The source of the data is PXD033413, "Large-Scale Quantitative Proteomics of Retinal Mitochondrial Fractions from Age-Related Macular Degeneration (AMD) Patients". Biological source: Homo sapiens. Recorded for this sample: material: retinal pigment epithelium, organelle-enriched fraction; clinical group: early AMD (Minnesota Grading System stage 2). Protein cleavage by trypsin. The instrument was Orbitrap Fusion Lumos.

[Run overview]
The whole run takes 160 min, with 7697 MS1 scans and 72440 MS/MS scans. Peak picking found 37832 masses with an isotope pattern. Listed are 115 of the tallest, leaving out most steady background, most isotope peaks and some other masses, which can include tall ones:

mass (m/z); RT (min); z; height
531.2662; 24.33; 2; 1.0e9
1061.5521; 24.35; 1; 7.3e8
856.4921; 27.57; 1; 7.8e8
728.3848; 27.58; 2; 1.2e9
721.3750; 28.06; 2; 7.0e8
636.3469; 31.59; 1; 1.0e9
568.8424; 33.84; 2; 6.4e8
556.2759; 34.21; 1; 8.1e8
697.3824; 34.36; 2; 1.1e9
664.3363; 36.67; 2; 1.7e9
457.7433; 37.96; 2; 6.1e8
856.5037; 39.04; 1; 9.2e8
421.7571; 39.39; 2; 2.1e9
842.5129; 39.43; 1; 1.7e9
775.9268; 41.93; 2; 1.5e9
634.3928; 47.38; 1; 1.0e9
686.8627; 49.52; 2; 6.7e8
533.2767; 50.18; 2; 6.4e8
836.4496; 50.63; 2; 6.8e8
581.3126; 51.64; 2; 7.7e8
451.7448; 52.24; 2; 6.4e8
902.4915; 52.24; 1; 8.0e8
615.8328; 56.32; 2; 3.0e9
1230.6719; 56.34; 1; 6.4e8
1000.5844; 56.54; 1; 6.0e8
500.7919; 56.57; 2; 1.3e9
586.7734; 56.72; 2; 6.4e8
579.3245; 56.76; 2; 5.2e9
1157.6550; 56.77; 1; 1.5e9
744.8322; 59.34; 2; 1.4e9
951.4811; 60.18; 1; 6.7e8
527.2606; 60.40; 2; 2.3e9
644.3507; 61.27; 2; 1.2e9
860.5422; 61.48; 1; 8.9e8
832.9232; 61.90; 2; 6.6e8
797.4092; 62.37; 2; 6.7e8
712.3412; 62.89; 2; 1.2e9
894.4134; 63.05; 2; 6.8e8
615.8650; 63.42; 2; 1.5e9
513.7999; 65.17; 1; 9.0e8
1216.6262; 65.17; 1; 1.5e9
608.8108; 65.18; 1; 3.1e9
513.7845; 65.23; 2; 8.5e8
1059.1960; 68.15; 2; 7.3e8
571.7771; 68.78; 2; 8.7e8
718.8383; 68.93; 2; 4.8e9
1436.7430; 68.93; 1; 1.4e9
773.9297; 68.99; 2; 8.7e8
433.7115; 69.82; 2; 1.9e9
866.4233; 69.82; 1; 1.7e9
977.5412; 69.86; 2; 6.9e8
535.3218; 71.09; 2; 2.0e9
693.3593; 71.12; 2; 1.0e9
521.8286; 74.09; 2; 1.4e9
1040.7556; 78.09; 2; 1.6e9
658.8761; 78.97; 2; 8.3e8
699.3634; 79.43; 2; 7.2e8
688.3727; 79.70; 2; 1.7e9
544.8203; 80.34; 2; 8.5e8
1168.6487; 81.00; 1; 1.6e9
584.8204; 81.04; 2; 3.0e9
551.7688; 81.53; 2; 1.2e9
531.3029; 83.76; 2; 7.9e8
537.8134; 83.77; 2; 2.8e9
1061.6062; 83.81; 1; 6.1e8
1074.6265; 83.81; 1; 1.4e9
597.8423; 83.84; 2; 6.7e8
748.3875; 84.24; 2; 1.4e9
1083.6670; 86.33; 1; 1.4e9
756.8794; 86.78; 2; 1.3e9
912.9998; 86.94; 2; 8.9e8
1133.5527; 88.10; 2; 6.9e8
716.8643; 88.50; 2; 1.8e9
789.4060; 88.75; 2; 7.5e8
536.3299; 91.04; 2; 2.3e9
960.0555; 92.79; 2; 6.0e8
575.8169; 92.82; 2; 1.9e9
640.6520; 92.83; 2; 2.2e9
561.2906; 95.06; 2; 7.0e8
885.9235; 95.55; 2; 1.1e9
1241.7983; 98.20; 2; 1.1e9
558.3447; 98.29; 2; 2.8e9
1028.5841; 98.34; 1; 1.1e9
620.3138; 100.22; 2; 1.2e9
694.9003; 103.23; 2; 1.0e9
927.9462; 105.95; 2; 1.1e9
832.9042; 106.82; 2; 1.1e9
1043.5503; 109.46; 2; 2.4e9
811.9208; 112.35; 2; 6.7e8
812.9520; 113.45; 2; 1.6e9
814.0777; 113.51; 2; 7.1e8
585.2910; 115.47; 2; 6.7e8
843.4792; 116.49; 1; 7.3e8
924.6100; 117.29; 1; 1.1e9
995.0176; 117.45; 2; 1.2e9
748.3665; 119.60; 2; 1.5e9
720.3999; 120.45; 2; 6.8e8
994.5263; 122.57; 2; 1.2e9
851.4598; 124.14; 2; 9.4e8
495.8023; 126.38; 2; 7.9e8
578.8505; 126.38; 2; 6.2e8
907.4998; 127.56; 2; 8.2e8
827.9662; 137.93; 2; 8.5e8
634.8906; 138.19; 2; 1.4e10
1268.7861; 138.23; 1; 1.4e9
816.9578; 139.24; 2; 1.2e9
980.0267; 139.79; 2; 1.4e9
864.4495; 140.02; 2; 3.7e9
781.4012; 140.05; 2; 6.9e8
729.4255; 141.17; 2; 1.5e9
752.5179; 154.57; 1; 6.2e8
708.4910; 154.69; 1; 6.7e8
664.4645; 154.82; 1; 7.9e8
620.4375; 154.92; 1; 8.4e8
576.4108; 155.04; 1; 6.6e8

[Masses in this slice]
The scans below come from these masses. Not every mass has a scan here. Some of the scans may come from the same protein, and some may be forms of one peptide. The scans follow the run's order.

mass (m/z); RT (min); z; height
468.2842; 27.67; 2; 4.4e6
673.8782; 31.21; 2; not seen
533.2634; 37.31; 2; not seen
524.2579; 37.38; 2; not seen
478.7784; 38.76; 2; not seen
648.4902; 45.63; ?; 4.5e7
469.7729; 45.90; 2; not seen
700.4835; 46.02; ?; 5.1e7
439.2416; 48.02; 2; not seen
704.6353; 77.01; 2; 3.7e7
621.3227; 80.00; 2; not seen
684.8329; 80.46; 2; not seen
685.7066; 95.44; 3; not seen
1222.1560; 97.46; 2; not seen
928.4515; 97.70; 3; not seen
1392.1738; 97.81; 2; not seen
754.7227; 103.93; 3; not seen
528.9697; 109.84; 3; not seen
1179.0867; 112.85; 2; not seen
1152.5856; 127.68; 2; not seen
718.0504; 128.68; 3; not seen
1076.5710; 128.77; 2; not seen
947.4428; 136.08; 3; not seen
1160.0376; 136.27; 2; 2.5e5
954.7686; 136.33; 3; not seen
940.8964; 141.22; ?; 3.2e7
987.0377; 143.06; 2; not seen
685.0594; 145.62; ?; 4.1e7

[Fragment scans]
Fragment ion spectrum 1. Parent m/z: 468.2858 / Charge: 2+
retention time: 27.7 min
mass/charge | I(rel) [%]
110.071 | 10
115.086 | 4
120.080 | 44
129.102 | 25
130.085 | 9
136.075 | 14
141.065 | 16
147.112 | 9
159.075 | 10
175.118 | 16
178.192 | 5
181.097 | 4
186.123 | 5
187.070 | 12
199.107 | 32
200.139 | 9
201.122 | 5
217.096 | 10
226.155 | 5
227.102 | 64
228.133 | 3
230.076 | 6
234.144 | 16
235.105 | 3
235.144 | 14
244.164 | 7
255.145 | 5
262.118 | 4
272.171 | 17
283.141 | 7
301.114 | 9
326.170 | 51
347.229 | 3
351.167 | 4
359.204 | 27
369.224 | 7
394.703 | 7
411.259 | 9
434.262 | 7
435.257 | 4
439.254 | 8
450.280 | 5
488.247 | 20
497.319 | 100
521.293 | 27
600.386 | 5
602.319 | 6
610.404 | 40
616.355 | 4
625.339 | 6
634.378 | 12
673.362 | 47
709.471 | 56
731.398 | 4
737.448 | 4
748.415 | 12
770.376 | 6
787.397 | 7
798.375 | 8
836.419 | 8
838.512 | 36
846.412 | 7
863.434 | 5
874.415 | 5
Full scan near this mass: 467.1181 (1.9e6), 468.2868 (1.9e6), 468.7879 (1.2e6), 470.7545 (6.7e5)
Suggested sequence: PEVLPKPR, 0.99
From: Cytochrome c oxidase subunit 6C (COX6C, P09669)
Assignments: 497.319 = y4, 227.102 = b2, 709.471 = y6, 326.170 = b3, 610.404 = y5, 838.512 = y7, 199.107 = a2, 272.171 = y2, 175.118 = y1, 411.259 = a4, 439.254 = b4, 226.155 = internal PK, 255.145 = y2-NH3

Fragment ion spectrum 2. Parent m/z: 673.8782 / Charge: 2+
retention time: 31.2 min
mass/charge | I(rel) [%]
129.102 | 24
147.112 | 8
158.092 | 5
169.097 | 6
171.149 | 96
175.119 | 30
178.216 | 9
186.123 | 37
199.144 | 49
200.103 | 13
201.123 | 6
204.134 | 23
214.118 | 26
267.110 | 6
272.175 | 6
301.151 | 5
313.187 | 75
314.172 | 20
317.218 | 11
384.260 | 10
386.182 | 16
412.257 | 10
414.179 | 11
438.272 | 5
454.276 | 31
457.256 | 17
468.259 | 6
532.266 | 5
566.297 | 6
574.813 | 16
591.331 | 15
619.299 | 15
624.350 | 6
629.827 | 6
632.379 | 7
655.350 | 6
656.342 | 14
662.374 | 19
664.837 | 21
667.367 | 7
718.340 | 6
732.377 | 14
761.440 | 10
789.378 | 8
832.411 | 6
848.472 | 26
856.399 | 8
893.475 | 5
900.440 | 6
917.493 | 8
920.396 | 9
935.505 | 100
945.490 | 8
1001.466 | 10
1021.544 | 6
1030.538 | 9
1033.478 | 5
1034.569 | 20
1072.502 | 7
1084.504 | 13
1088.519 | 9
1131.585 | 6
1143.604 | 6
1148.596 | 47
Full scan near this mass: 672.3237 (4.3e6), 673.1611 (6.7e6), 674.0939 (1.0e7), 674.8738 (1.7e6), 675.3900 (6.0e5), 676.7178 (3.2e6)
Suggested sequence: VVNVSSVAHHIGK, 0.99
From: Retinol dehydrogenase 12 (RDH12, Q96NR8)
Assignments: 935.505 = y9, 171.149 = a2, 313.187 = b3, 199.144 = b2, 186.123 = y2-H2O, 454.276 = y4, 214.118 = internal VN, 848.472 = y8, 129.102 = y1-H2O, 204.134 = y2, 1034.569 = y10, 662.374 = y6, 574.813 = y11++, 591.331 = y5, 317.218 = y3, 412.257 = b4, 384.260 = a4, 761.440 = y7, 1030.538 = b10, 917.493 = y9-H2O, 147.112 = y1, 667.367 = b7-H2O, 468.259 = y9++, 624.350 = y12++, 1131.585 = y11-NH3, 566.297 = y11-NH3++, 893.475 = b9, 301.151 = internal NVS

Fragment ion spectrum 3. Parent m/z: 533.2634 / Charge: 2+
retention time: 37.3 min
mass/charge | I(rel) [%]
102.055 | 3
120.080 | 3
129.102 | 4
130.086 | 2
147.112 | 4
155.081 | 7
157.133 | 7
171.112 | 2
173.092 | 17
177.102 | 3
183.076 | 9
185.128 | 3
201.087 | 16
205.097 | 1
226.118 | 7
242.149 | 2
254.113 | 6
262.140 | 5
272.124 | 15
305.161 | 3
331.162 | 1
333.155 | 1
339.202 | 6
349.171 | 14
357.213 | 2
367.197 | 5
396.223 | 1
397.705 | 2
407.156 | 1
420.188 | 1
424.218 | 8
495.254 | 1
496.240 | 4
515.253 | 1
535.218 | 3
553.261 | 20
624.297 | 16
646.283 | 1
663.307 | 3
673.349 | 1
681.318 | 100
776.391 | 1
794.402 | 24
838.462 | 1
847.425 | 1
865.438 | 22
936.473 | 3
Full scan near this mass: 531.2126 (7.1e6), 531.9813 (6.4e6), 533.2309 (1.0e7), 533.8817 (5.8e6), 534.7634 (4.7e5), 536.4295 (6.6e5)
Suggested sequence: EAALGAGFSDK, 0.99
From: Trifunctional enzyme subunit beta, mitochondrial (HADHB, P55084)
Assignments: 681.318 = y7, 794.402 = y8, 865.438 = y9, 553.261 = y5, 173.092 = a2, 201.087 = b2, 624.297 = y6, 272.124 = b3, 349.171 = y3, 183.076 = b2-H2O, 424.218 = b5-H2O, 157.133 = internal AL-CO, 254.113 = b3-H2O, 367.197 = b4-H2O, 262.140 = y2, 496.240 = y4, 147.112 = y1, 129.102 = y1-H2O, 663.307 = y7-H2O, 936.473 = y10, 102.055 = a1, 120.080 = F immonium, 185.128 = internal AL, 177.102 = internal GF-CO, 397.705 = y8++, 171.112 = internal LG, 242.149 = internal ALG, 130.086 = y1-NH3, 333.155 = internal GAGF, 776.391 = y8-H2O, 407.156 = internal GFSD, 205.097 = internal GF, 331.162 = y3-H2O, 495.254 = b6-H2O, 847.425 = y9-H2O

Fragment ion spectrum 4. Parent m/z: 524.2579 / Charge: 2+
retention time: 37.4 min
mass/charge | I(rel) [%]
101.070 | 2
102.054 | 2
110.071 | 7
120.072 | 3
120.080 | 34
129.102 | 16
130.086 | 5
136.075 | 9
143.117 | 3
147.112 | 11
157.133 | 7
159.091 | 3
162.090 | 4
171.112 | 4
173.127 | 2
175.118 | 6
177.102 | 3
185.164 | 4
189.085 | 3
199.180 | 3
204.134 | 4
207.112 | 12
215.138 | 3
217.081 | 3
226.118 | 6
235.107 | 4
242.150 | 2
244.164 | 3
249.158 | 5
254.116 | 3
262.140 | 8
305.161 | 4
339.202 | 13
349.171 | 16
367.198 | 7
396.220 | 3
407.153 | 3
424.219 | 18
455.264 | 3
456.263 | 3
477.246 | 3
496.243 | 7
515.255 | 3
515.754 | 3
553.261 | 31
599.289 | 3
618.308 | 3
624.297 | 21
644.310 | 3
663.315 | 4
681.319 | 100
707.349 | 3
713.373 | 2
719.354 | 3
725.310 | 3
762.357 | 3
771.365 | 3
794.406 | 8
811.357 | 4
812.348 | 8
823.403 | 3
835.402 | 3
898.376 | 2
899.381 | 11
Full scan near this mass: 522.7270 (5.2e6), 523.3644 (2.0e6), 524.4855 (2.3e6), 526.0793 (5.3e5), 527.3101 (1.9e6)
Relative to scan 3, the neutral mass is about 18.01 Da lighter. The peaks in common include scan 3's y1, y2, y3, y4, y5, y6, y7 and y8. Shifted by that mass: scan 3's b3 to 254.116.
Suggested sequence: (-18.01)-EAALGAGFSDK, 0.75 / another sequence or form, 0.25
From: Trifunctional enzyme subunit beta, mitochondrial (HADHB, P55084), if the peptide is right
Assignments: 681.319 = y7, 120.080 = F immonium, 553.261 = y5, 624.297 = y6, 424.219 = b5, 129.102 = y1-H2O, 349.171 = y3, 339.202 = a4, 207.112 = internal FS-CO, 147.112 = y1, 794.406 = y8, 262.140 = y2, 367.198 = b4, 496.243 = y4, 226.118 = a3, 130.086 = y1-NH3, 171.112 = internal LG, 235.107 = internal FS, 663.315 = y7-H2O, 143.117 = internal LG-CO, 515.754 = p-H2O++ isotope, 254.116 = b3, 407.153 = internal GFSD, 477.246 = b6-H2O, 515.255 = p-H2O++, 102.054 = E immonium, 242.150 = internal ALG

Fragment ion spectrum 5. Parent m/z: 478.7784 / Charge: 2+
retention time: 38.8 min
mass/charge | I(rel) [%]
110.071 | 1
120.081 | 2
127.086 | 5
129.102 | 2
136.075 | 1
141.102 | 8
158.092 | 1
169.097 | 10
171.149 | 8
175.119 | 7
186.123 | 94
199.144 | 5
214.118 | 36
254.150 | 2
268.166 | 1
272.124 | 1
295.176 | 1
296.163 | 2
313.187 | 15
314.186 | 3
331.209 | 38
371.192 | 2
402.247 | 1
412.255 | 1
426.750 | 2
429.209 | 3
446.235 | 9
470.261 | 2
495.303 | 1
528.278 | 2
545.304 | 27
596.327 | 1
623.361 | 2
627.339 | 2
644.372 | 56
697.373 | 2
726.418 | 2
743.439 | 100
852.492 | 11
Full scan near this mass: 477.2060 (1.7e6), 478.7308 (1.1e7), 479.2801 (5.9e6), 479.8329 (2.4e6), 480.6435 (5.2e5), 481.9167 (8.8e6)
Suggested sequence: NVVVVDGVR, 0.99
From: Trifunctional enzyme subunit beta, mitochondrial (HADHB, P55084)
Assignments: 743.439 = y7, 186.123 = a2, 644.372 = y6, 331.209 = y3, 214.118 = b2, 545.304 = y5, 313.187 = b3, 446.235 = y4, 171.149 = internal VV-CO, 175.119 = y1, 199.144 = internal VV, 429.209 = y4-NH3, 371.192 = internal VVDG, 296.163 = b3-NH3, 726.418 = y7-NH3, 528.278 = y5-NH3, 627.339 = y6-NH3, 295.176 = b3-H2O, 412.255 = b4, 272.124 = internal VDG, 158.092 = y1-NH3

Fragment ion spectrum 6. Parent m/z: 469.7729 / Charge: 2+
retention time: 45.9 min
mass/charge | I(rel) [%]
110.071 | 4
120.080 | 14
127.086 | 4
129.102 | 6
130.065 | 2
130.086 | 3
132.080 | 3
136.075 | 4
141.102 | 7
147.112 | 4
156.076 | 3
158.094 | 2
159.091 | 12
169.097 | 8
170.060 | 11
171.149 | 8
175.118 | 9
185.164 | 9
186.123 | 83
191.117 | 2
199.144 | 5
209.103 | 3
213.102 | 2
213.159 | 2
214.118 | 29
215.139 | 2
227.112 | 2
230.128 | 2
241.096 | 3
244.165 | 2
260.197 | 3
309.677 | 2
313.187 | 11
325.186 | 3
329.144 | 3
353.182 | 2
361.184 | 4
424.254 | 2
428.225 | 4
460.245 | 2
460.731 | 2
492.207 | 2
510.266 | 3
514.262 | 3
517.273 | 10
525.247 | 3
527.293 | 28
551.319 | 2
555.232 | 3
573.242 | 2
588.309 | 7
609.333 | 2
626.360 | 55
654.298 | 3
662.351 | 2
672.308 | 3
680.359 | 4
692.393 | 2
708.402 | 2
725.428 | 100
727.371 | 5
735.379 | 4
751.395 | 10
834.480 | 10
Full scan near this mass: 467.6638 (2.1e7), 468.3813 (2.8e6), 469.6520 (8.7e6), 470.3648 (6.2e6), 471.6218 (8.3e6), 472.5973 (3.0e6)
Compared with scan 5, this peptide measures about 18.01 Da lighter. Recurring here: scan 5's b2, b3 and y1. Moved by the same mass: scan 5's y4 to 428.225, y5 to 527.293, y6 to 626.360, y7 to 725.428.
Suggested sequence: NVVVVD(-18.01)GVR, 0.85 / another sequence or form, 0.15
From: Trifunctional enzyme subunit beta, mitochondrial (HADHB, P55084)
Assignments: 725.428 = y7, 186.123 = a2, 626.360 = y6, 214.118 = b2, 527.293 = y5, 313.187 = b3, 175.118 = y1, 171.149 = internal VV-CO, 199.144 = internal VV, 428.225 = y4, 510.266 = y5-NH3, 609.333 = y6-NH3, 353.182 = internal VVD(-18.01)G, 708.402 = y7-NH3, 158.094 = y1-NH3

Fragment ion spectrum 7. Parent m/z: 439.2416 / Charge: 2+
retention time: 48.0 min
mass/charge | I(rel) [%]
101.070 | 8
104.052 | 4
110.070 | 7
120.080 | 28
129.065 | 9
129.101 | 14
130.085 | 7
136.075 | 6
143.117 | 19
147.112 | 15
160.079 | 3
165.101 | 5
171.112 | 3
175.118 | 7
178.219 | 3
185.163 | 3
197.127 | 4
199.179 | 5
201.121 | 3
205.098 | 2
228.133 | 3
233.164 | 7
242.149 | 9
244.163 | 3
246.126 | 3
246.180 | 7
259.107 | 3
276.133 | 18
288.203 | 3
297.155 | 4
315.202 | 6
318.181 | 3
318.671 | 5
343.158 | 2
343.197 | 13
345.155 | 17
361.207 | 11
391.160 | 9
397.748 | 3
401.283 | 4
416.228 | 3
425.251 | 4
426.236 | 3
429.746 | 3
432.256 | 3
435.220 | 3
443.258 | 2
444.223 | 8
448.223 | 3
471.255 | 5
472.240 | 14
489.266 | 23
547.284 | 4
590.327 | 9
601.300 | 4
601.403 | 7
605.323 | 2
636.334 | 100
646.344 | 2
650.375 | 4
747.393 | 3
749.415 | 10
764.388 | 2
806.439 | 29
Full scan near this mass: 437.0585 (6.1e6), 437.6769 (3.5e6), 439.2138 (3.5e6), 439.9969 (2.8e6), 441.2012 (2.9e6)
Suggested sequence: AGIFQS(+27.99)VK, 0.90
From: Cytochrome c oxidase subunit 6C (COX6C, P09669)
Assignments: 636.334 = y5, 806.439 = y7, 120.080 = F immonium, 489.266 = y4, 143.117 = internal GI-CO, 276.133 = internal FQ, 147.112 = y1, 472.240 = y4-NH3, 129.101 = y1-H2O, 343.197 = y3-H2O, 361.207 = y3, 749.415 = y6, 129.065 = b2, 391.160 = internal FQS(+27.99), 242.149 = b3, 101.070 = a2, 246.180 = y2, 130.085 = y1-NH3, 318.671 = y5++, 471.255 = y4-H2O, 171.112 = internal GI, 318.181 = internal GIF, 343.158 = internal QS(+27.99)V

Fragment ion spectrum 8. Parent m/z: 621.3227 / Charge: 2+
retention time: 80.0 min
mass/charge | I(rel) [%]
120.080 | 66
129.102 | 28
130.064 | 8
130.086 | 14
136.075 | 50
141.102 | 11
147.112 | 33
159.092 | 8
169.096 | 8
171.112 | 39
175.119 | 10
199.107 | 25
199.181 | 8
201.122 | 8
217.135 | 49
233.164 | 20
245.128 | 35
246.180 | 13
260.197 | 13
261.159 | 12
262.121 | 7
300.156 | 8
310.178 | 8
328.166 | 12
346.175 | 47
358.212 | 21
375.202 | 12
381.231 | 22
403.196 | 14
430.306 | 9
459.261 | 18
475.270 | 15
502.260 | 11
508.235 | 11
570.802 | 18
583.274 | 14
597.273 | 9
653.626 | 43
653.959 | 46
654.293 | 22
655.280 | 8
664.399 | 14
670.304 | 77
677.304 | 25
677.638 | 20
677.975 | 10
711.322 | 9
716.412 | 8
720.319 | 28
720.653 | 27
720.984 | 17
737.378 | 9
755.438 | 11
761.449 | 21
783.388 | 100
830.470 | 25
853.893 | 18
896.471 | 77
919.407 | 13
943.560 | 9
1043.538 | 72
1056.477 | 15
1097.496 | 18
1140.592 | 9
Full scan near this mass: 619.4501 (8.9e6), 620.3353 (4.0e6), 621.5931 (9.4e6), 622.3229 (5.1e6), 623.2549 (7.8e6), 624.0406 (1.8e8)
Suggested sequence: TPFLLSGTS(+27.99)YK, 0.60 / TPFLLSGT(+27.99)SYK, 0.25 / another sequence or form, 0.15
From: Trifunctional enzyme subunit beta, mitochondrial (HADHB, P55084)
Assignments under the best match: 783.388 = y7, 670.304 = y6, 896.471 = y8, 1043.538 = y9, 120.080 = F immonium, 136.075 = Y immonium, 217.135 = internal PF-CO, 346.175 = b3, 171.112 = a2, 245.128 = internal PF, 147.112 = y1, 129.102 = y1-H2O, 199.107 = b2, 358.212 = internal PFL, 233.164 = internal FL-CO, 459.261 = b4, 570.802 = y10++, 583.274 = y5, 130.086 = y1-NH3, 328.166 = b3-H2O, 261.159 = internal FL, 508.235 = y4-H2O, 1140.592 = y10, 201.122 = internal LS, 310.178 = y2

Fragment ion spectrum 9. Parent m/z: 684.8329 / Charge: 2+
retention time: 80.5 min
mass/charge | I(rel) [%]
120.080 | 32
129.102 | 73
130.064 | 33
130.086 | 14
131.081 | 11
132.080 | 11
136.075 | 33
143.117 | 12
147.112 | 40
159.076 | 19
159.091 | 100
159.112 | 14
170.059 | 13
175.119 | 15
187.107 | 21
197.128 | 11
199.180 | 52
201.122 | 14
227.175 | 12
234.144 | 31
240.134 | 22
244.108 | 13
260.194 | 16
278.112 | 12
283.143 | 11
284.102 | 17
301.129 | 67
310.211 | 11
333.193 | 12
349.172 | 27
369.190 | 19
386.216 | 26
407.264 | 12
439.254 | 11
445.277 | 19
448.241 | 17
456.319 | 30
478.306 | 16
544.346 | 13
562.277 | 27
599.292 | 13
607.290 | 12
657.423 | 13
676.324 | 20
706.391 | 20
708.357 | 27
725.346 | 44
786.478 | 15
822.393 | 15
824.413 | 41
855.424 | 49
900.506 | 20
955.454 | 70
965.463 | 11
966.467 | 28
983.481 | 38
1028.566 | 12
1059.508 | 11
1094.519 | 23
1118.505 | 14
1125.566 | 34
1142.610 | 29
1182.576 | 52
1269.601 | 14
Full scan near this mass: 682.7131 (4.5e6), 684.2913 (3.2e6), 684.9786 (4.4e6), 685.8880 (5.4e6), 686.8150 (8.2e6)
Suggested sequence: WGGIMVYNVDSK, 0.99
From: GPI-anchor transamidase component PIGS (PIGS, Q96S52)
Assignments: 159.091 = W immonium, 129.102 = y1-H2O, 955.454 = y8, 301.129 = b3, 1182.576 = y11, 725.346 = y6, 824.413 = y7, 147.112 = y1, 1125.566 = y10, 136.075 = Y immonium, 234.144 = y2, 562.277 = y5, 349.172 = y3, 676.324 = p-NH3++, 448.241 = y4, 130.086 = y1-NH3, 1118.505 = b10-NH3, 244.108 = b2, 278.112 = internal YN
Probable co-eluting peptide: VSAQQFDDAFLK/2 at m/z 684.84, with 187.107 = b2, 407.264 = y3, 478.306 = y4, 708.357 = y6, 855.424 = y7, 983.481 = y8

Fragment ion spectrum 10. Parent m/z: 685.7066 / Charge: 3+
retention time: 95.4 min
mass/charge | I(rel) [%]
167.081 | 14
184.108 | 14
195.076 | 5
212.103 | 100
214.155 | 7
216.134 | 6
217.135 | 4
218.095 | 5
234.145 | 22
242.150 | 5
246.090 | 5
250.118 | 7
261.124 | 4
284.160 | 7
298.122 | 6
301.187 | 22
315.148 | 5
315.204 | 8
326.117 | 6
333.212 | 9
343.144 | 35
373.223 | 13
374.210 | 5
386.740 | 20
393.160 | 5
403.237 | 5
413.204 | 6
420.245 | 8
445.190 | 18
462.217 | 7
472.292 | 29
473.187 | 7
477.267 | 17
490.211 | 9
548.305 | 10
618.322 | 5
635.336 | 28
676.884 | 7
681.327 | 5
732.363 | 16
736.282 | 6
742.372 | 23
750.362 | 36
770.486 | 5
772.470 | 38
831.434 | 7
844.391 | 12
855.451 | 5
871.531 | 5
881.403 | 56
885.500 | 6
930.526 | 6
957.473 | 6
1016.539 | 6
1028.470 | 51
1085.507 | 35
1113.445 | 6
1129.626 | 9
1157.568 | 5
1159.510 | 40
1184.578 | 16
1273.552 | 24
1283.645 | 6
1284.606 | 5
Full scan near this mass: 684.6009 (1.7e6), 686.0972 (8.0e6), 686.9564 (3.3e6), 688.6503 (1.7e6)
Suggested sequence: KAQDEGLLS(+27.99)DVVPFKVPGK, 0.40 / another sequence or form, 0.60
From: Trifunctional enzyme subunit beta, mitochondrial (HADHB, P55084), if the peptide is right
Assignments: 772.470 = y7, 1085.507 = b10, 742.372 = b7, 301.187 = y3, 386.740 = y7++, 1184.578 = b11, 284.160 = y3-NH3, 1283.645 = b12, 855.451 = b8, 871.531 = y8, 315.148 = b6++

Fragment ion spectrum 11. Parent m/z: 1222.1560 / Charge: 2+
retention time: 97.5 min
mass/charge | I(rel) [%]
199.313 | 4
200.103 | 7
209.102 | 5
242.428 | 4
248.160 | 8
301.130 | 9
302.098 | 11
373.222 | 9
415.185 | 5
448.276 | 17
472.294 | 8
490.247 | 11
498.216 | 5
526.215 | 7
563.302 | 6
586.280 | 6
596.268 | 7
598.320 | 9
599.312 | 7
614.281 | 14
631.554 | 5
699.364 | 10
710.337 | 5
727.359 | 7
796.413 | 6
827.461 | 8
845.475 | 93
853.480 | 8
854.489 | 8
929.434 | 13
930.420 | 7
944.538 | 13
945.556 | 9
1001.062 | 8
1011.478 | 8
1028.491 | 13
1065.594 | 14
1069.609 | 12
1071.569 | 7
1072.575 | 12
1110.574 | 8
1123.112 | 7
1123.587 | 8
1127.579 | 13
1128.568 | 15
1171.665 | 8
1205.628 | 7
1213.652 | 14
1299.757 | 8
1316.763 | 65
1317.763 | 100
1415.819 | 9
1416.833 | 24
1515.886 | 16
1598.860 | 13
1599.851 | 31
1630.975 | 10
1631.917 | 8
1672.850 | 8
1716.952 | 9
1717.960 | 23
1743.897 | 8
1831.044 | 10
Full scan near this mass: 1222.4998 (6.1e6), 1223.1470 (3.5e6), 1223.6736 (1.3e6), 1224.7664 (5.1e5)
Suggested sequence: AQDEGLLSDVVPFKVPGKDTVTK, 0.99
From: Trifunctional enzyme subunit beta, mitochondrial (HADHB, P55084)
Assignments: 1317.763 = y12 isotope, 845.475 = y8, 1316.763 = y12, 448.276 = y4, 1213.652 = p-NH3++, 614.281 = b6, 1127.579 = b11, 929.434 = b9, 1028.491 = b10, 1598.860 = b15, 944.538 = y9, 302.098 = internal DEG, 699.364 = a7, 598.320 = internal PGKDTV, 1716.952 = y16, 373.222 = internal PFK, 1415.819 = y13, 248.160 = y2, 472.294 = internal VPFK, 827.461 = y8-H2O, 1011.478 = b10-NH3, 596.268 = b6-H2O, 727.359 = b7, 200.103 = b2, 586.280 = a6, 563.302 = y5, 710.337 = b7-NH3, 415.185 = internal DEGL

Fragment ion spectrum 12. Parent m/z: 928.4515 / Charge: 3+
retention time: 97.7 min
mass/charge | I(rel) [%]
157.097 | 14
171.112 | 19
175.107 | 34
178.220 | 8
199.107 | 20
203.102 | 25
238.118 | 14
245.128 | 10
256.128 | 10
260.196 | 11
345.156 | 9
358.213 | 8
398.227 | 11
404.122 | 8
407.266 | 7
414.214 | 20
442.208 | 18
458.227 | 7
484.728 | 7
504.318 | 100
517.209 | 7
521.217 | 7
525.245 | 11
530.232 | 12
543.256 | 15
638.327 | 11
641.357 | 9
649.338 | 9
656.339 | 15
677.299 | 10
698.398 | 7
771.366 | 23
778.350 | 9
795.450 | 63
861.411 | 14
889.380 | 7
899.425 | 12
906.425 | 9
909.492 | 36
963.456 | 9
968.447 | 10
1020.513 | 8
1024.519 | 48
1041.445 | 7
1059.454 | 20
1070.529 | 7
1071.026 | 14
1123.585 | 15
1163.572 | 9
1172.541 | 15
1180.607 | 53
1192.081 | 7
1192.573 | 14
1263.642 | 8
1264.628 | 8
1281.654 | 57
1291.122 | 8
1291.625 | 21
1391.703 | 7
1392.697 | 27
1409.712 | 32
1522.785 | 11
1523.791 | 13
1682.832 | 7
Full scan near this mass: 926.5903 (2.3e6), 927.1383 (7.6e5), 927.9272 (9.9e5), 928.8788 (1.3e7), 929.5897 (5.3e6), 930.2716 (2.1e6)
Suggested sequence: TTPTGWTLDQC(+57.02)IQTGVDNPGHPFIK, 0.99
From: Creatine kinase U-type, mitochondrial (CKMT1A, P12532)
Assignments: 504.318 = y4, 795.450 = y7, 1281.654 = y12, 1180.607 = y11, 1024.519 = y9, 909.492 = y8, 175.107 = a2, 1409.712 = y13, 1392.697 = y13-NH3, 203.102 = b2, 1291.625 = y23++ isotope, 199.107 = internal TP, 171.112 = internal TP-CO, 442.208 = internal PTGW, 656.339 = internal PTGWTL, 1123.585 = y10, 543.256 = internal PTGWT, 157.097 = internal GV, 1071.026 = y19++ isotope, 238.118 = internal PTG-H2O, 1523.791 = y14 isotope, 260.196 = y2, 1522.785 = y14, 398.227 = y7++, 256.128 = internal PTG, 245.128 = internal PF, 963.456 = y17++, 1163.572 = y20++, 345.156 = internal TGW, 1291.122 = y23++, 1263.642 = y12-H2O, 404.122 = internal DQC(+57.02), 1264.628 = y12-NH3, 358.213 = internal PFI, 698.398 = y6, 1682.832 = y15, 1192.081 = y21++, 1070.529 = y19++, 458.227 = b5, 517.209 = internal LDQC(+57.02), 1391.703 = y13-H2O, 407.266 = y3

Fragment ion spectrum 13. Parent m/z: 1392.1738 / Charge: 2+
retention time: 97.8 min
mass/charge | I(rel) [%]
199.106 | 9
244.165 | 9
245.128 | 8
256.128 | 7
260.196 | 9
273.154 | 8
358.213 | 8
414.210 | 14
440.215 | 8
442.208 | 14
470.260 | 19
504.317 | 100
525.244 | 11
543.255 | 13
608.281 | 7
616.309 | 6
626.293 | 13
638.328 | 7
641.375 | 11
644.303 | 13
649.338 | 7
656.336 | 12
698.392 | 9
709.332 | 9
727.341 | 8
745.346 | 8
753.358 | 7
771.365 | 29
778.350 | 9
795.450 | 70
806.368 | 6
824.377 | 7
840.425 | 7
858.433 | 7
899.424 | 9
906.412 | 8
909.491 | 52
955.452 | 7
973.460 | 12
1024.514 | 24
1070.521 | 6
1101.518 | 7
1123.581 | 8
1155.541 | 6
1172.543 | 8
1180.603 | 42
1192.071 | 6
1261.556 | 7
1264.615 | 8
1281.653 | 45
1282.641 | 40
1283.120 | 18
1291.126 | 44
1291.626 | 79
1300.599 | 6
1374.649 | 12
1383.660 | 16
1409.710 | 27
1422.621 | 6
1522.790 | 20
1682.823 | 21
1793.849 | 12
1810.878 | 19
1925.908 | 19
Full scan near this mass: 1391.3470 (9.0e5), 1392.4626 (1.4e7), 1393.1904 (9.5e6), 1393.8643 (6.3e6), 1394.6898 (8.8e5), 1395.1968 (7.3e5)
The same neutral mass as scan 12, in a different charge state and at about the same time. Shared peaks include scan 12's y11, y12, y13, y14, y15, y19++, y21++ and y23++.
Suggested sequence: TTPTGWTLDQC(+57.02)IQTGVDNPGHPFIK, 0.99
From: Creatine kinase U-type, mitochondrial (CKMT1A, P12532)
Assignments: 504.317 = y4, 1291.626 = y23++ isotope, 795.450 = y7, 909.491 = y8, 1281.653 = y12, 1291.126 = y23++, 1180.603 = y11, 1409.710 = y13, 1024.514 = y9, 1682.823 = y15, 1522.790 = y14, 1810.878 = y16, 1925.908 = y17, 1383.660 = p-NH3++, 442.208 = internal PTGW, 644.303 = b6, 626.293 = b6-H2O, 543.255 = internal PTGWT, 1793.849 = y16-NH3, 1374.649 = b12, 973.460 = b9, 656.336 = internal PTGWTL, 641.375 = y5, 260.196 = y2, 698.392 = y6, 199.106 = internal TP, 440.215 = b5-H2O, 727.341 = b7-H2O, 245.128 = internal PF, 1123.581 = y10, 1264.615 = y12-NH3, 358.213 = internal PFI, 745.346 = b7, 840.425 = b8-H2O, 858.433 = b8, 256.128 = internal PTG, 955.452 = b9-H2O, 1101.518 = b10, 1261.556 = b11, 1192.071 = y21++, 1070.521 = y19++, 616.309 = a6

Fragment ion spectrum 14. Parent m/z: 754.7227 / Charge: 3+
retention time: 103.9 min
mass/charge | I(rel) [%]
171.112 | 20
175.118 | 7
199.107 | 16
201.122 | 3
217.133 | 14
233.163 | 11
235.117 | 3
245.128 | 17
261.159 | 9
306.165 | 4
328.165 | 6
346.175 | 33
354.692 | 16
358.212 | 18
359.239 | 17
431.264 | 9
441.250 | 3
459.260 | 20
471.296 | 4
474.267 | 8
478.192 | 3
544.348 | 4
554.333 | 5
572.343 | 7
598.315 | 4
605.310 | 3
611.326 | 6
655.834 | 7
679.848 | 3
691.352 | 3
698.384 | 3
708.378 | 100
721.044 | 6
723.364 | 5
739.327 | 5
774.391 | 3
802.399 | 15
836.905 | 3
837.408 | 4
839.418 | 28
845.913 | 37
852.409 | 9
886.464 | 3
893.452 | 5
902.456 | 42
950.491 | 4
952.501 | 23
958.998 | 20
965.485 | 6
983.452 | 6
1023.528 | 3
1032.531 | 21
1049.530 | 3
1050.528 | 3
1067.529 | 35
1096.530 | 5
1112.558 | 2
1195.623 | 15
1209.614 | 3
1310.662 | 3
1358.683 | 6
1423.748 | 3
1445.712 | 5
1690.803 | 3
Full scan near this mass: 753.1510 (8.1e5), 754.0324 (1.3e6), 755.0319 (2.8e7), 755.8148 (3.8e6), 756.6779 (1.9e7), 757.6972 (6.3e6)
Suggested sequence: TPFLLSGTSYKDLMPHDLAR, 0.99
From: Trifunctional enzyme subunit beta, mitochondrial (HADHB, P55084)
Assignments: 708.378 = y6, 902.456 = y16++, 845.913 = y15++, 1067.529 = b10, 346.175 = b3, 839.418 = y7, 952.501 = y8, 1032.531 = y18++, 958.998 = y17++, 459.260 = b4, 171.112 = a2, 358.212 = internal PFL, 359.239 = y3, 245.128 = internal PF, 354.692 = y6++, 199.107 = b2, 1195.623 = b11, 802.399 = y14++, 217.133 = internal PF-CO, 233.163 = internal FL-CO, 261.159 = internal FL, 431.264 = a4, 474.267 = y4, 655.834 = b12++, 175.118 = y1, 572.343 = b5, 611.326 = y5, 1358.683 = y11, 721.044 = y19+++, 328.165 = b3-H2O, 1445.712 = y12, 893.452 = y16-H2O++, 723.364 = y12++, 554.333 = b5-H2O, 598.315 = b11++, 837.408 = y15-NH3++, 950.491 = y17-NH3++, 544.348 = a5, 306.165 = y5++, 471.296 = internal PFLL, 441.250 = b4-H2O, 691.352 = y6-NH3, 836.905 = y15-H2O++, 201.122 = internal LS, 1023.528 = y18-H2O++, 698.384 = b7-H2O, 1423.748 = b13, 1050.528 = b10-H2O isotope, 679.848 = y11++, 1310.662 = b12, 1049.530 = b10-H2O, 235.117 = internal PH, 1690.803 = y15, 886.464 = b9-H2O

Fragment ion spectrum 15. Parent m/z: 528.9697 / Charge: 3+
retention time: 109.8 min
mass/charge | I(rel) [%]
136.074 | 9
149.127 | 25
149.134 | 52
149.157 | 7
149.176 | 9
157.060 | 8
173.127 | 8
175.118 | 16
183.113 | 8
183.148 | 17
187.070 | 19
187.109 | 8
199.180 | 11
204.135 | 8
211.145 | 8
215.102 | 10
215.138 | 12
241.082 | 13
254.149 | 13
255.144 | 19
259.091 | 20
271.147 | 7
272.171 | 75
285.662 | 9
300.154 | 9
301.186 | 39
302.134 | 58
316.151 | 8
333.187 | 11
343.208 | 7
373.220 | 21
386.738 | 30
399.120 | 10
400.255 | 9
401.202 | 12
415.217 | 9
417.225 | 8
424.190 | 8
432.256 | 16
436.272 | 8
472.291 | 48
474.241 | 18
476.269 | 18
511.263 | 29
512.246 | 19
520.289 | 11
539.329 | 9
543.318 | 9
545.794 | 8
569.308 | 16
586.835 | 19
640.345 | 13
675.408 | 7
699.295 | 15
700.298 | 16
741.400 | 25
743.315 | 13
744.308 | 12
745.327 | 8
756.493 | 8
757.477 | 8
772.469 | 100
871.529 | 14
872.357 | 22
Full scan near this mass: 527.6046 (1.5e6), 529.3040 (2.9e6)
Suggested sequence: EGLLSDVVPFKVPGK, 0.99
From: Trifunctional enzyme subunit beta, mitochondrial (HADHB, P55084)
Assignments: 772.469 = y7, 302.134 = internal SDV, 472.291 = internal VPFK, 301.186 = y3, 386.738 = y7++, 373.220 = internal PFK, 187.070 = b2, 586.835 = y11++, 871.529 = y8, 254.149 = internal VPG, 401.202 = internal SDVV, 300.154 = b3, 400.255 = y4, 415.217 = internal LSDV, 543.318 = y10++, 187.109 = y2-NH3, 436.272 = y8++, 316.151 = internal LSD, 204.135 = y2

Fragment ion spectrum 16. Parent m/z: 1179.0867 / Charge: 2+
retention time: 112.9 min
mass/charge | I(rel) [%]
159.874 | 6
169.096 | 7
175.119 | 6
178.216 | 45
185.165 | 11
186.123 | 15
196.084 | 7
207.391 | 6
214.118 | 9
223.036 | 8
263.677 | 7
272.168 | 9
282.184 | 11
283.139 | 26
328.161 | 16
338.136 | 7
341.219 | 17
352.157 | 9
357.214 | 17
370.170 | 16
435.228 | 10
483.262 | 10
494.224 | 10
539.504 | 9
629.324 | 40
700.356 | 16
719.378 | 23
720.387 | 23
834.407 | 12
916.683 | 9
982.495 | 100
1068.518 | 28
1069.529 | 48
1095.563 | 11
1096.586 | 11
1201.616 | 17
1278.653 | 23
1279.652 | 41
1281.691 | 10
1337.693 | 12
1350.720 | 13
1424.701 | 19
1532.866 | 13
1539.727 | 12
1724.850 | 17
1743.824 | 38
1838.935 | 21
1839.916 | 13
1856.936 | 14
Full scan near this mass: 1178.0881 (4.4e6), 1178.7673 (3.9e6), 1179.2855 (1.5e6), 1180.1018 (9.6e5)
Suggested sequence: NVSSILGFDSNQLPANAPIEDR, 0.99
From: [Pyruvate dehydrogenase [acetyl-transferring]]-phosphatase 1, mitochondrial (PDP1, Q9P0J1)
Assignments: 982.495 = y9, 629.324 = y5, 1743.824 = y16, 283.139 = b3-H2O, 1838.935 = y17-H2O, 1424.701 = y13, 370.170 = b4-H2O, 700.356 = y6, 186.123 = a2, 1856.936 = y17, 1839.916 = y17-NH3, 1337.693 = y12, 1539.727 = y14, 1095.563 = y10, 483.262 = b5-H2O, 214.118 = b2, 169.096 = internal PA, 175.119 = y1
Probable co-eluting peptide: VIQAQTAFSANPANPAILSEASAPIPHDGNLYPR/3 at m/z 1177.60, with 341.219 = b3, 719.378 = y6, 834.407 = y7, 1068.518 = y9, 1278.653 = y11

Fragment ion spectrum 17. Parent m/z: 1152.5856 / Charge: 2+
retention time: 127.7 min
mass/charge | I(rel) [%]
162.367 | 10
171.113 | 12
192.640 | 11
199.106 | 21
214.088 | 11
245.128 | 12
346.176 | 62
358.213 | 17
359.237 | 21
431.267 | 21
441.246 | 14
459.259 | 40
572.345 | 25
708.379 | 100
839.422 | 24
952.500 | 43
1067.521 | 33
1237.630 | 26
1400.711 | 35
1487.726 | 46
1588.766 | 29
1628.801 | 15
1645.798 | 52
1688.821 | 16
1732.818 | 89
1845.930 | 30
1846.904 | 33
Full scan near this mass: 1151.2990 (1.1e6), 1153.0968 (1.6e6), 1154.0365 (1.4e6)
Compared with scan 14, this peptide measures about 42.01 Da heavier. Recurring here: scan 14's b3, b4, b5, b10, y3, y6, y7 and y8. Moved by the same mass: scan 14's b11 to 1237.630, y11 to 1400.711, y12 to 1487.726, y15 to 1732.818.
Suggested sequence: TPFLLSGTSYK(+42.01)DLMPHDLAR, 0.90
From: Trifunctional enzyme subunit beta, mitochondrial (HADHB, P55084)
Assignments: 708.379 = y6, 1732.818 = y15, 346.176 = b3, 1645.798 = y14, 1487.726 = y12, 952.500 = y8, 459.259 = b4, 1400.711 = y11, 1067.521 = b10, 1845.930 = y16, 1588.766 = y13, 1237.630 = b11, 572.345 = b5, 839.422 = y7, 431.267 = a4, 199.106 = b2, 359.237 = y3, 358.213 = internal PFL, 1628.801 = y14-NH3, 441.246 = b4-H2O, 245.128 = internal PF, 171.113 = a2

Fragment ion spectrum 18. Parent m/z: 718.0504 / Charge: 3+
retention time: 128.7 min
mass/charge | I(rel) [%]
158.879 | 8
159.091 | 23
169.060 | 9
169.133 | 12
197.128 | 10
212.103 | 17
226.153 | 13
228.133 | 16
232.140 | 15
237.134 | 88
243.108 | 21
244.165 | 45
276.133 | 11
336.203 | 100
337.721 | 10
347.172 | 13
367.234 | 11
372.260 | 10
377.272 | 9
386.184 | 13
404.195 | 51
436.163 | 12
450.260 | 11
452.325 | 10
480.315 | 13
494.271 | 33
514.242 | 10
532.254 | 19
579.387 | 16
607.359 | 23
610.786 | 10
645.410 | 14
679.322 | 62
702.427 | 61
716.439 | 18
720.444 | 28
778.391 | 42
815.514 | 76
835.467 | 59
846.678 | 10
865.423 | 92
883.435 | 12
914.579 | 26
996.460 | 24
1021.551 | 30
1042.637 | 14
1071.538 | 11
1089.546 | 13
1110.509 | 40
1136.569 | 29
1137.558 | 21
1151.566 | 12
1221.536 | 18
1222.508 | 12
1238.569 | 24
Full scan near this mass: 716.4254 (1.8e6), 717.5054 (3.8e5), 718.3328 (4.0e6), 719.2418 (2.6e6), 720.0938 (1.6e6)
Suggested sequence: VHVPVLGLVQNMSVFQC(+57.02)PK, 0.99
From: Iron-sulfur cluster transfer protein NUBPL (NUBPL, Q8TB37)
Assignments: 336.203 = b3, 865.423 = y7, 237.134 = b2, 815.514 = b8, 679.322 = y5, 702.427 = b7, 404.195 = y3, 244.165 = y2, 778.391 = y6, 1110.509 = y9, 914.579 = b9, 1238.569 = y10, 996.460 = y8, 243.108 = internal QN, 532.254 = y4, 1221.536 = y10-NH3, 579.387 = internal PVLGLV, 228.133 = internal VQ, 1042.637 = b10, 645.410 = b6, 386.184 = y3-H2O, 226.153 = y2-H2O, 480.315 = internal PVLGL, 169.133 = internal VP-CO, 436.163 = internal FQC(+57.02), 367.234 = internal PVLG, 276.133 = internal FQ, 610.786 = y10-H2O++, 514.242 = y4-H2O, 197.128 = internal VP

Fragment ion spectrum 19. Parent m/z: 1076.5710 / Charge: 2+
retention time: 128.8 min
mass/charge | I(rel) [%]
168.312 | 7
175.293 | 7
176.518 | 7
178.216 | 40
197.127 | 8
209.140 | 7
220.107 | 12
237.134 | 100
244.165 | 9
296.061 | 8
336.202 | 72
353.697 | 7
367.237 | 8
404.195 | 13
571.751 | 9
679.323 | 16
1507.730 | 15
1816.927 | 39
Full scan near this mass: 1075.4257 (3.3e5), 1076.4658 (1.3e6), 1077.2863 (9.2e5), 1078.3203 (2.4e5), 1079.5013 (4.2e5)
The same neutral mass as scan 18, in a different charge state and at about the same time. The peaks in common include that scan's b2, b3, y2, y3 and y5.
Suggested sequence: VHVPVLGLVQNMSVFQC(+57.02)PK, 0.90
From: Iron-sulfur cluster transfer protein NUBPL (NUBPL, Q8TB37)
Assignments: 237.134 = b2, 336.202 = b3, 1816.927 = y16, 679.323 = y5, 1507.730 = y13, 404.195 = y3, 244.165 = y2, 197.127 = internal VP, 209.140 = a2

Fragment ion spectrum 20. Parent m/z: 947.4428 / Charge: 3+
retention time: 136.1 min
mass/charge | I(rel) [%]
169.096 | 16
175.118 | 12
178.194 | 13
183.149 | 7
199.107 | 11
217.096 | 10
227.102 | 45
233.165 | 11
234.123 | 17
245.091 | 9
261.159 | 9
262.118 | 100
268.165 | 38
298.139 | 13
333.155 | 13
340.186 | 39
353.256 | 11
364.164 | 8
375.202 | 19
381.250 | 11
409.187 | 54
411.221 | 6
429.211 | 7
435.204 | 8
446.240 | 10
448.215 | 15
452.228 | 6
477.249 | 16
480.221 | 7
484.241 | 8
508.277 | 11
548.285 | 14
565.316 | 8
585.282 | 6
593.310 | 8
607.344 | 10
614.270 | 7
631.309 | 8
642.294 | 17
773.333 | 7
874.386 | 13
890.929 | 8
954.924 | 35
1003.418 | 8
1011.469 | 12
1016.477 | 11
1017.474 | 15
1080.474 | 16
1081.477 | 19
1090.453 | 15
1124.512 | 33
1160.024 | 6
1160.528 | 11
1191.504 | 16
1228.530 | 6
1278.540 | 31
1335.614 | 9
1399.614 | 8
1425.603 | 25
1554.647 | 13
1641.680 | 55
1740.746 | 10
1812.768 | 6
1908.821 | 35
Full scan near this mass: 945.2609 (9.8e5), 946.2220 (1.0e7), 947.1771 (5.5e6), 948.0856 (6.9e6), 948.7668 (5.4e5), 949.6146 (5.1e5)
Suggested sequence: FNFLAPELPAVSEFSTSETMGHSADR, 0.99
From: Trifunctional enzyme subunit beta, mitochondrial (HADHB, P55084)
Assignments: 262.118 = b2, 1641.680 = y15, 409.187 = b3, 227.102 = internal PE, 340.186 = internal PEL, 268.165 = internal PAV, 1908.821 = y18, 954.924 = y18++, 1124.512 = y21++, 1278.540 = y12, 1425.603 = y13, 375.202 = internal NFL, 234.123 = a2, 642.294 = y6, 1191.504 = y11, 169.096 = internal AP, 448.215 = y4, 1090.453 = y10, 298.139 = internal APE, 1554.647 = y14, 874.386 = y8, 175.118 = y1, 1011.469 = y19++, 199.107 = internal PE-CO, 1160.528 = y22++ isotope, 233.165 = internal FL-CO, 381.250 = internal LPAV, 508.277 = internal PELPA, 1740.746 = y16, 607.344 = internal PELPAV, 446.240 = internal NFLA, 245.091 = b2-NH3, 261.159 = internal FL, 484.241 = internal PAVSE, 593.310 = b5, 631.309 = internal PAVSEF, 1003.418 = y9, 565.316 = a5, 773.333 = y7, 411.221 = internal LAPE, 585.282 = y5, 1160.024 = y22++

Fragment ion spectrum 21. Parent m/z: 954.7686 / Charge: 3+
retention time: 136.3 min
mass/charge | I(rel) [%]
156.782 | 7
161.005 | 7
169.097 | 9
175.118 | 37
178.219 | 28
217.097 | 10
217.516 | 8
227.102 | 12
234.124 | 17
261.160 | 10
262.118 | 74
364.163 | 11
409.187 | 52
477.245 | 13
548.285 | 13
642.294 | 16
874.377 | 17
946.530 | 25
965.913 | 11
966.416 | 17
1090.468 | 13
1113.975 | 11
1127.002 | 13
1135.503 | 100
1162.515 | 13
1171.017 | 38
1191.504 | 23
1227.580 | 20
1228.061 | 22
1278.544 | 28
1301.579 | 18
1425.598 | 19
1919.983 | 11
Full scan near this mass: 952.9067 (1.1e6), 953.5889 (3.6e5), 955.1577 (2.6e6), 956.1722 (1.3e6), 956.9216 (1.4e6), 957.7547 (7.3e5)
Suggested sequence: FNFLAPELPAVSEFSTSETMGHSADR + a sodium ion in place of a proton (+21.982 Da) (site open), 0.40 / another sequence or form, 0.60
From: Trifunctional enzyme subunit beta, mitochondrial (HADHB, P55084), if the peptide is right
Assignments: 1135.503 = y21++, 262.118 = b2, 409.187 = b3, 1171.017 = y22++, 175.118 = y1, 1278.544 = y12, 1191.504 = y11, 1227.580 = y23++, 1425.598 = y13, 234.124 = a2, 966.416 = y18++ isotope, 874.377 = y8, 642.294 = y6, 1162.515 = y22-NH3++, 1127.002 = y21-NH3++, 1090.468 = y10, 227.102 = internal PE, 965.913 = y18++, 261.160 = internal FL, 169.097 = internal AP

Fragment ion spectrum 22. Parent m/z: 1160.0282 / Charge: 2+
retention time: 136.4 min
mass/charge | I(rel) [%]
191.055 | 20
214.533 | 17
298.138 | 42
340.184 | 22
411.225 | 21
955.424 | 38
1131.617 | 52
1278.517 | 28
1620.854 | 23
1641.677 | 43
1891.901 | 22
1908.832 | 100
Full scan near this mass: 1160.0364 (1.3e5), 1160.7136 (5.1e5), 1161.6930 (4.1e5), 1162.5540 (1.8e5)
Suggested sequence: APELPAVSEFSTSETMGHSADR, 0.60 / another sequence or form, 0.40
From: Trifunctional enzyme subunit beta, mitochondrial (HADHB, P55084), if the peptide is right
Assignments: 1908.832 = y18, 1641.677 = y15, 298.138 = b3, 340.184 = internal PEL, 411.225 = b4

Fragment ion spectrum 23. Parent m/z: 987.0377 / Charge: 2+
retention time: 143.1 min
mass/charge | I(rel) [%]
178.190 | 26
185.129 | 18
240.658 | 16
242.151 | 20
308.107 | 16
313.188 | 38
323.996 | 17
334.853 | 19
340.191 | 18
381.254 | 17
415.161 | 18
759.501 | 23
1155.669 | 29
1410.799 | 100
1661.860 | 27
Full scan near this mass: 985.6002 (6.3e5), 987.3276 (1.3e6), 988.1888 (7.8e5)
Suggested sequence: ALQYSPSAGIPELLSWLK, 0.60 / another sequence or form, 0.40
From: Kynurenine/alpha-aminoadipate aminotransferase, mitochondrial (AADAT, Q8N5Z0), if the peptide is right
Assignments: 1410.799 = y13, 313.188 = b3, 1155.669 = y10, 242.151 = internal LQ, 185.129 = b2

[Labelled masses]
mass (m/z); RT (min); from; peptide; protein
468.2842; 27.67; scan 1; PEVLPKPR; COX6C
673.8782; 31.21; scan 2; VVNVSSVAHHIGK; RDH12
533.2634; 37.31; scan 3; EAALGAGFSDK; HADHB
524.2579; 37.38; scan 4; (-18.01)-EAALGAGFSDK (uncertain); HADHB, if the peptide is right
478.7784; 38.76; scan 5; NVVVVDGVR; HADHB
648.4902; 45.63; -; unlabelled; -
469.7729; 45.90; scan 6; NVVVVD(-18.01)GVR; HADHB
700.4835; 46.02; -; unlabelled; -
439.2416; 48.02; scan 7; AGIFQS(+27.99)VK; COX6C
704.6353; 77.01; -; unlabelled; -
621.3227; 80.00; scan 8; TPFLLSGTS(+27.99)YK (site uncertain); HADHB
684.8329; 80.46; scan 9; WGGIMVYNVDSK; PIGS
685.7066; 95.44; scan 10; KAQDEGLLS(+27.99)DVVPFKVPGK (only a guess); HADHB, if the peptide is right
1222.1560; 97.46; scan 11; AQDEGLLSDVVPFKVPGKDTVTK; HADHB
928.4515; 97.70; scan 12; TTPTGWTLDQC(+57.02)IQTGVDNPGHPFIK; CKMT1A
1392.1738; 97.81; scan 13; TTPTGWTLDQC(+57.02)IQTGVDNPGHPFIK; CKMT1A
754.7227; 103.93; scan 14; TPFLLSGTSYKDLMPHDLAR; HADHB
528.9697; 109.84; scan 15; EGLLSDVVPFKVPGK; HADHB
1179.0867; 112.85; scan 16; NVSSILGFDSNQLPANAPIEDR; PDP1
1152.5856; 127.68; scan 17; TPFLLSGTSYK(+42.01)DLMPHDLAR; HADHB
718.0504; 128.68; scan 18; VHVPVLGLVQNMSVFQC(+57.02)PK; NUBPL
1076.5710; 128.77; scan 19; VHVPVLGLVQNMSVFQC(+57.02)PK; NUBPL
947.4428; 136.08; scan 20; FNFLAPELPAVSEFSTSETMGHSADR; HADHB
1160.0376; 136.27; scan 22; APELPAVSEFSTSETMGHSADR (uncertain); HADHB, if the peptide is right
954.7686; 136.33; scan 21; FNFLAPELPAVSEFSTSETMGHSADR, carrying a sodium ion in place of a proton (+21.982 Da) at an undetermined site (only a guess); HADHB, if the peptide is right
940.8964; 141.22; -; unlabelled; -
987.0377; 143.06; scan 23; ALQYSPSAGIPELLSWLK (uncertain); AADAT, if the peptide is right
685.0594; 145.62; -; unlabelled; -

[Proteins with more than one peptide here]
- Scans 1 and 7: 2 peptides of Cytochrome c oxidase subunit 6C (COX6C, P09669). These scans cover residues 3-10 and 68-75 of its 75 residues.
- Scans 3, 5, 6, 8, 11, 14, 15, 17 and 20: 7 peptides of Trifunctional enzyme subunit beta, mitochondrial (HADHB, P55084). These scans cover residues 53-81, 118-128, 204-229 and 255-277 of its 474 residues. Scans 4, 10, 21 and 22 may belong here too.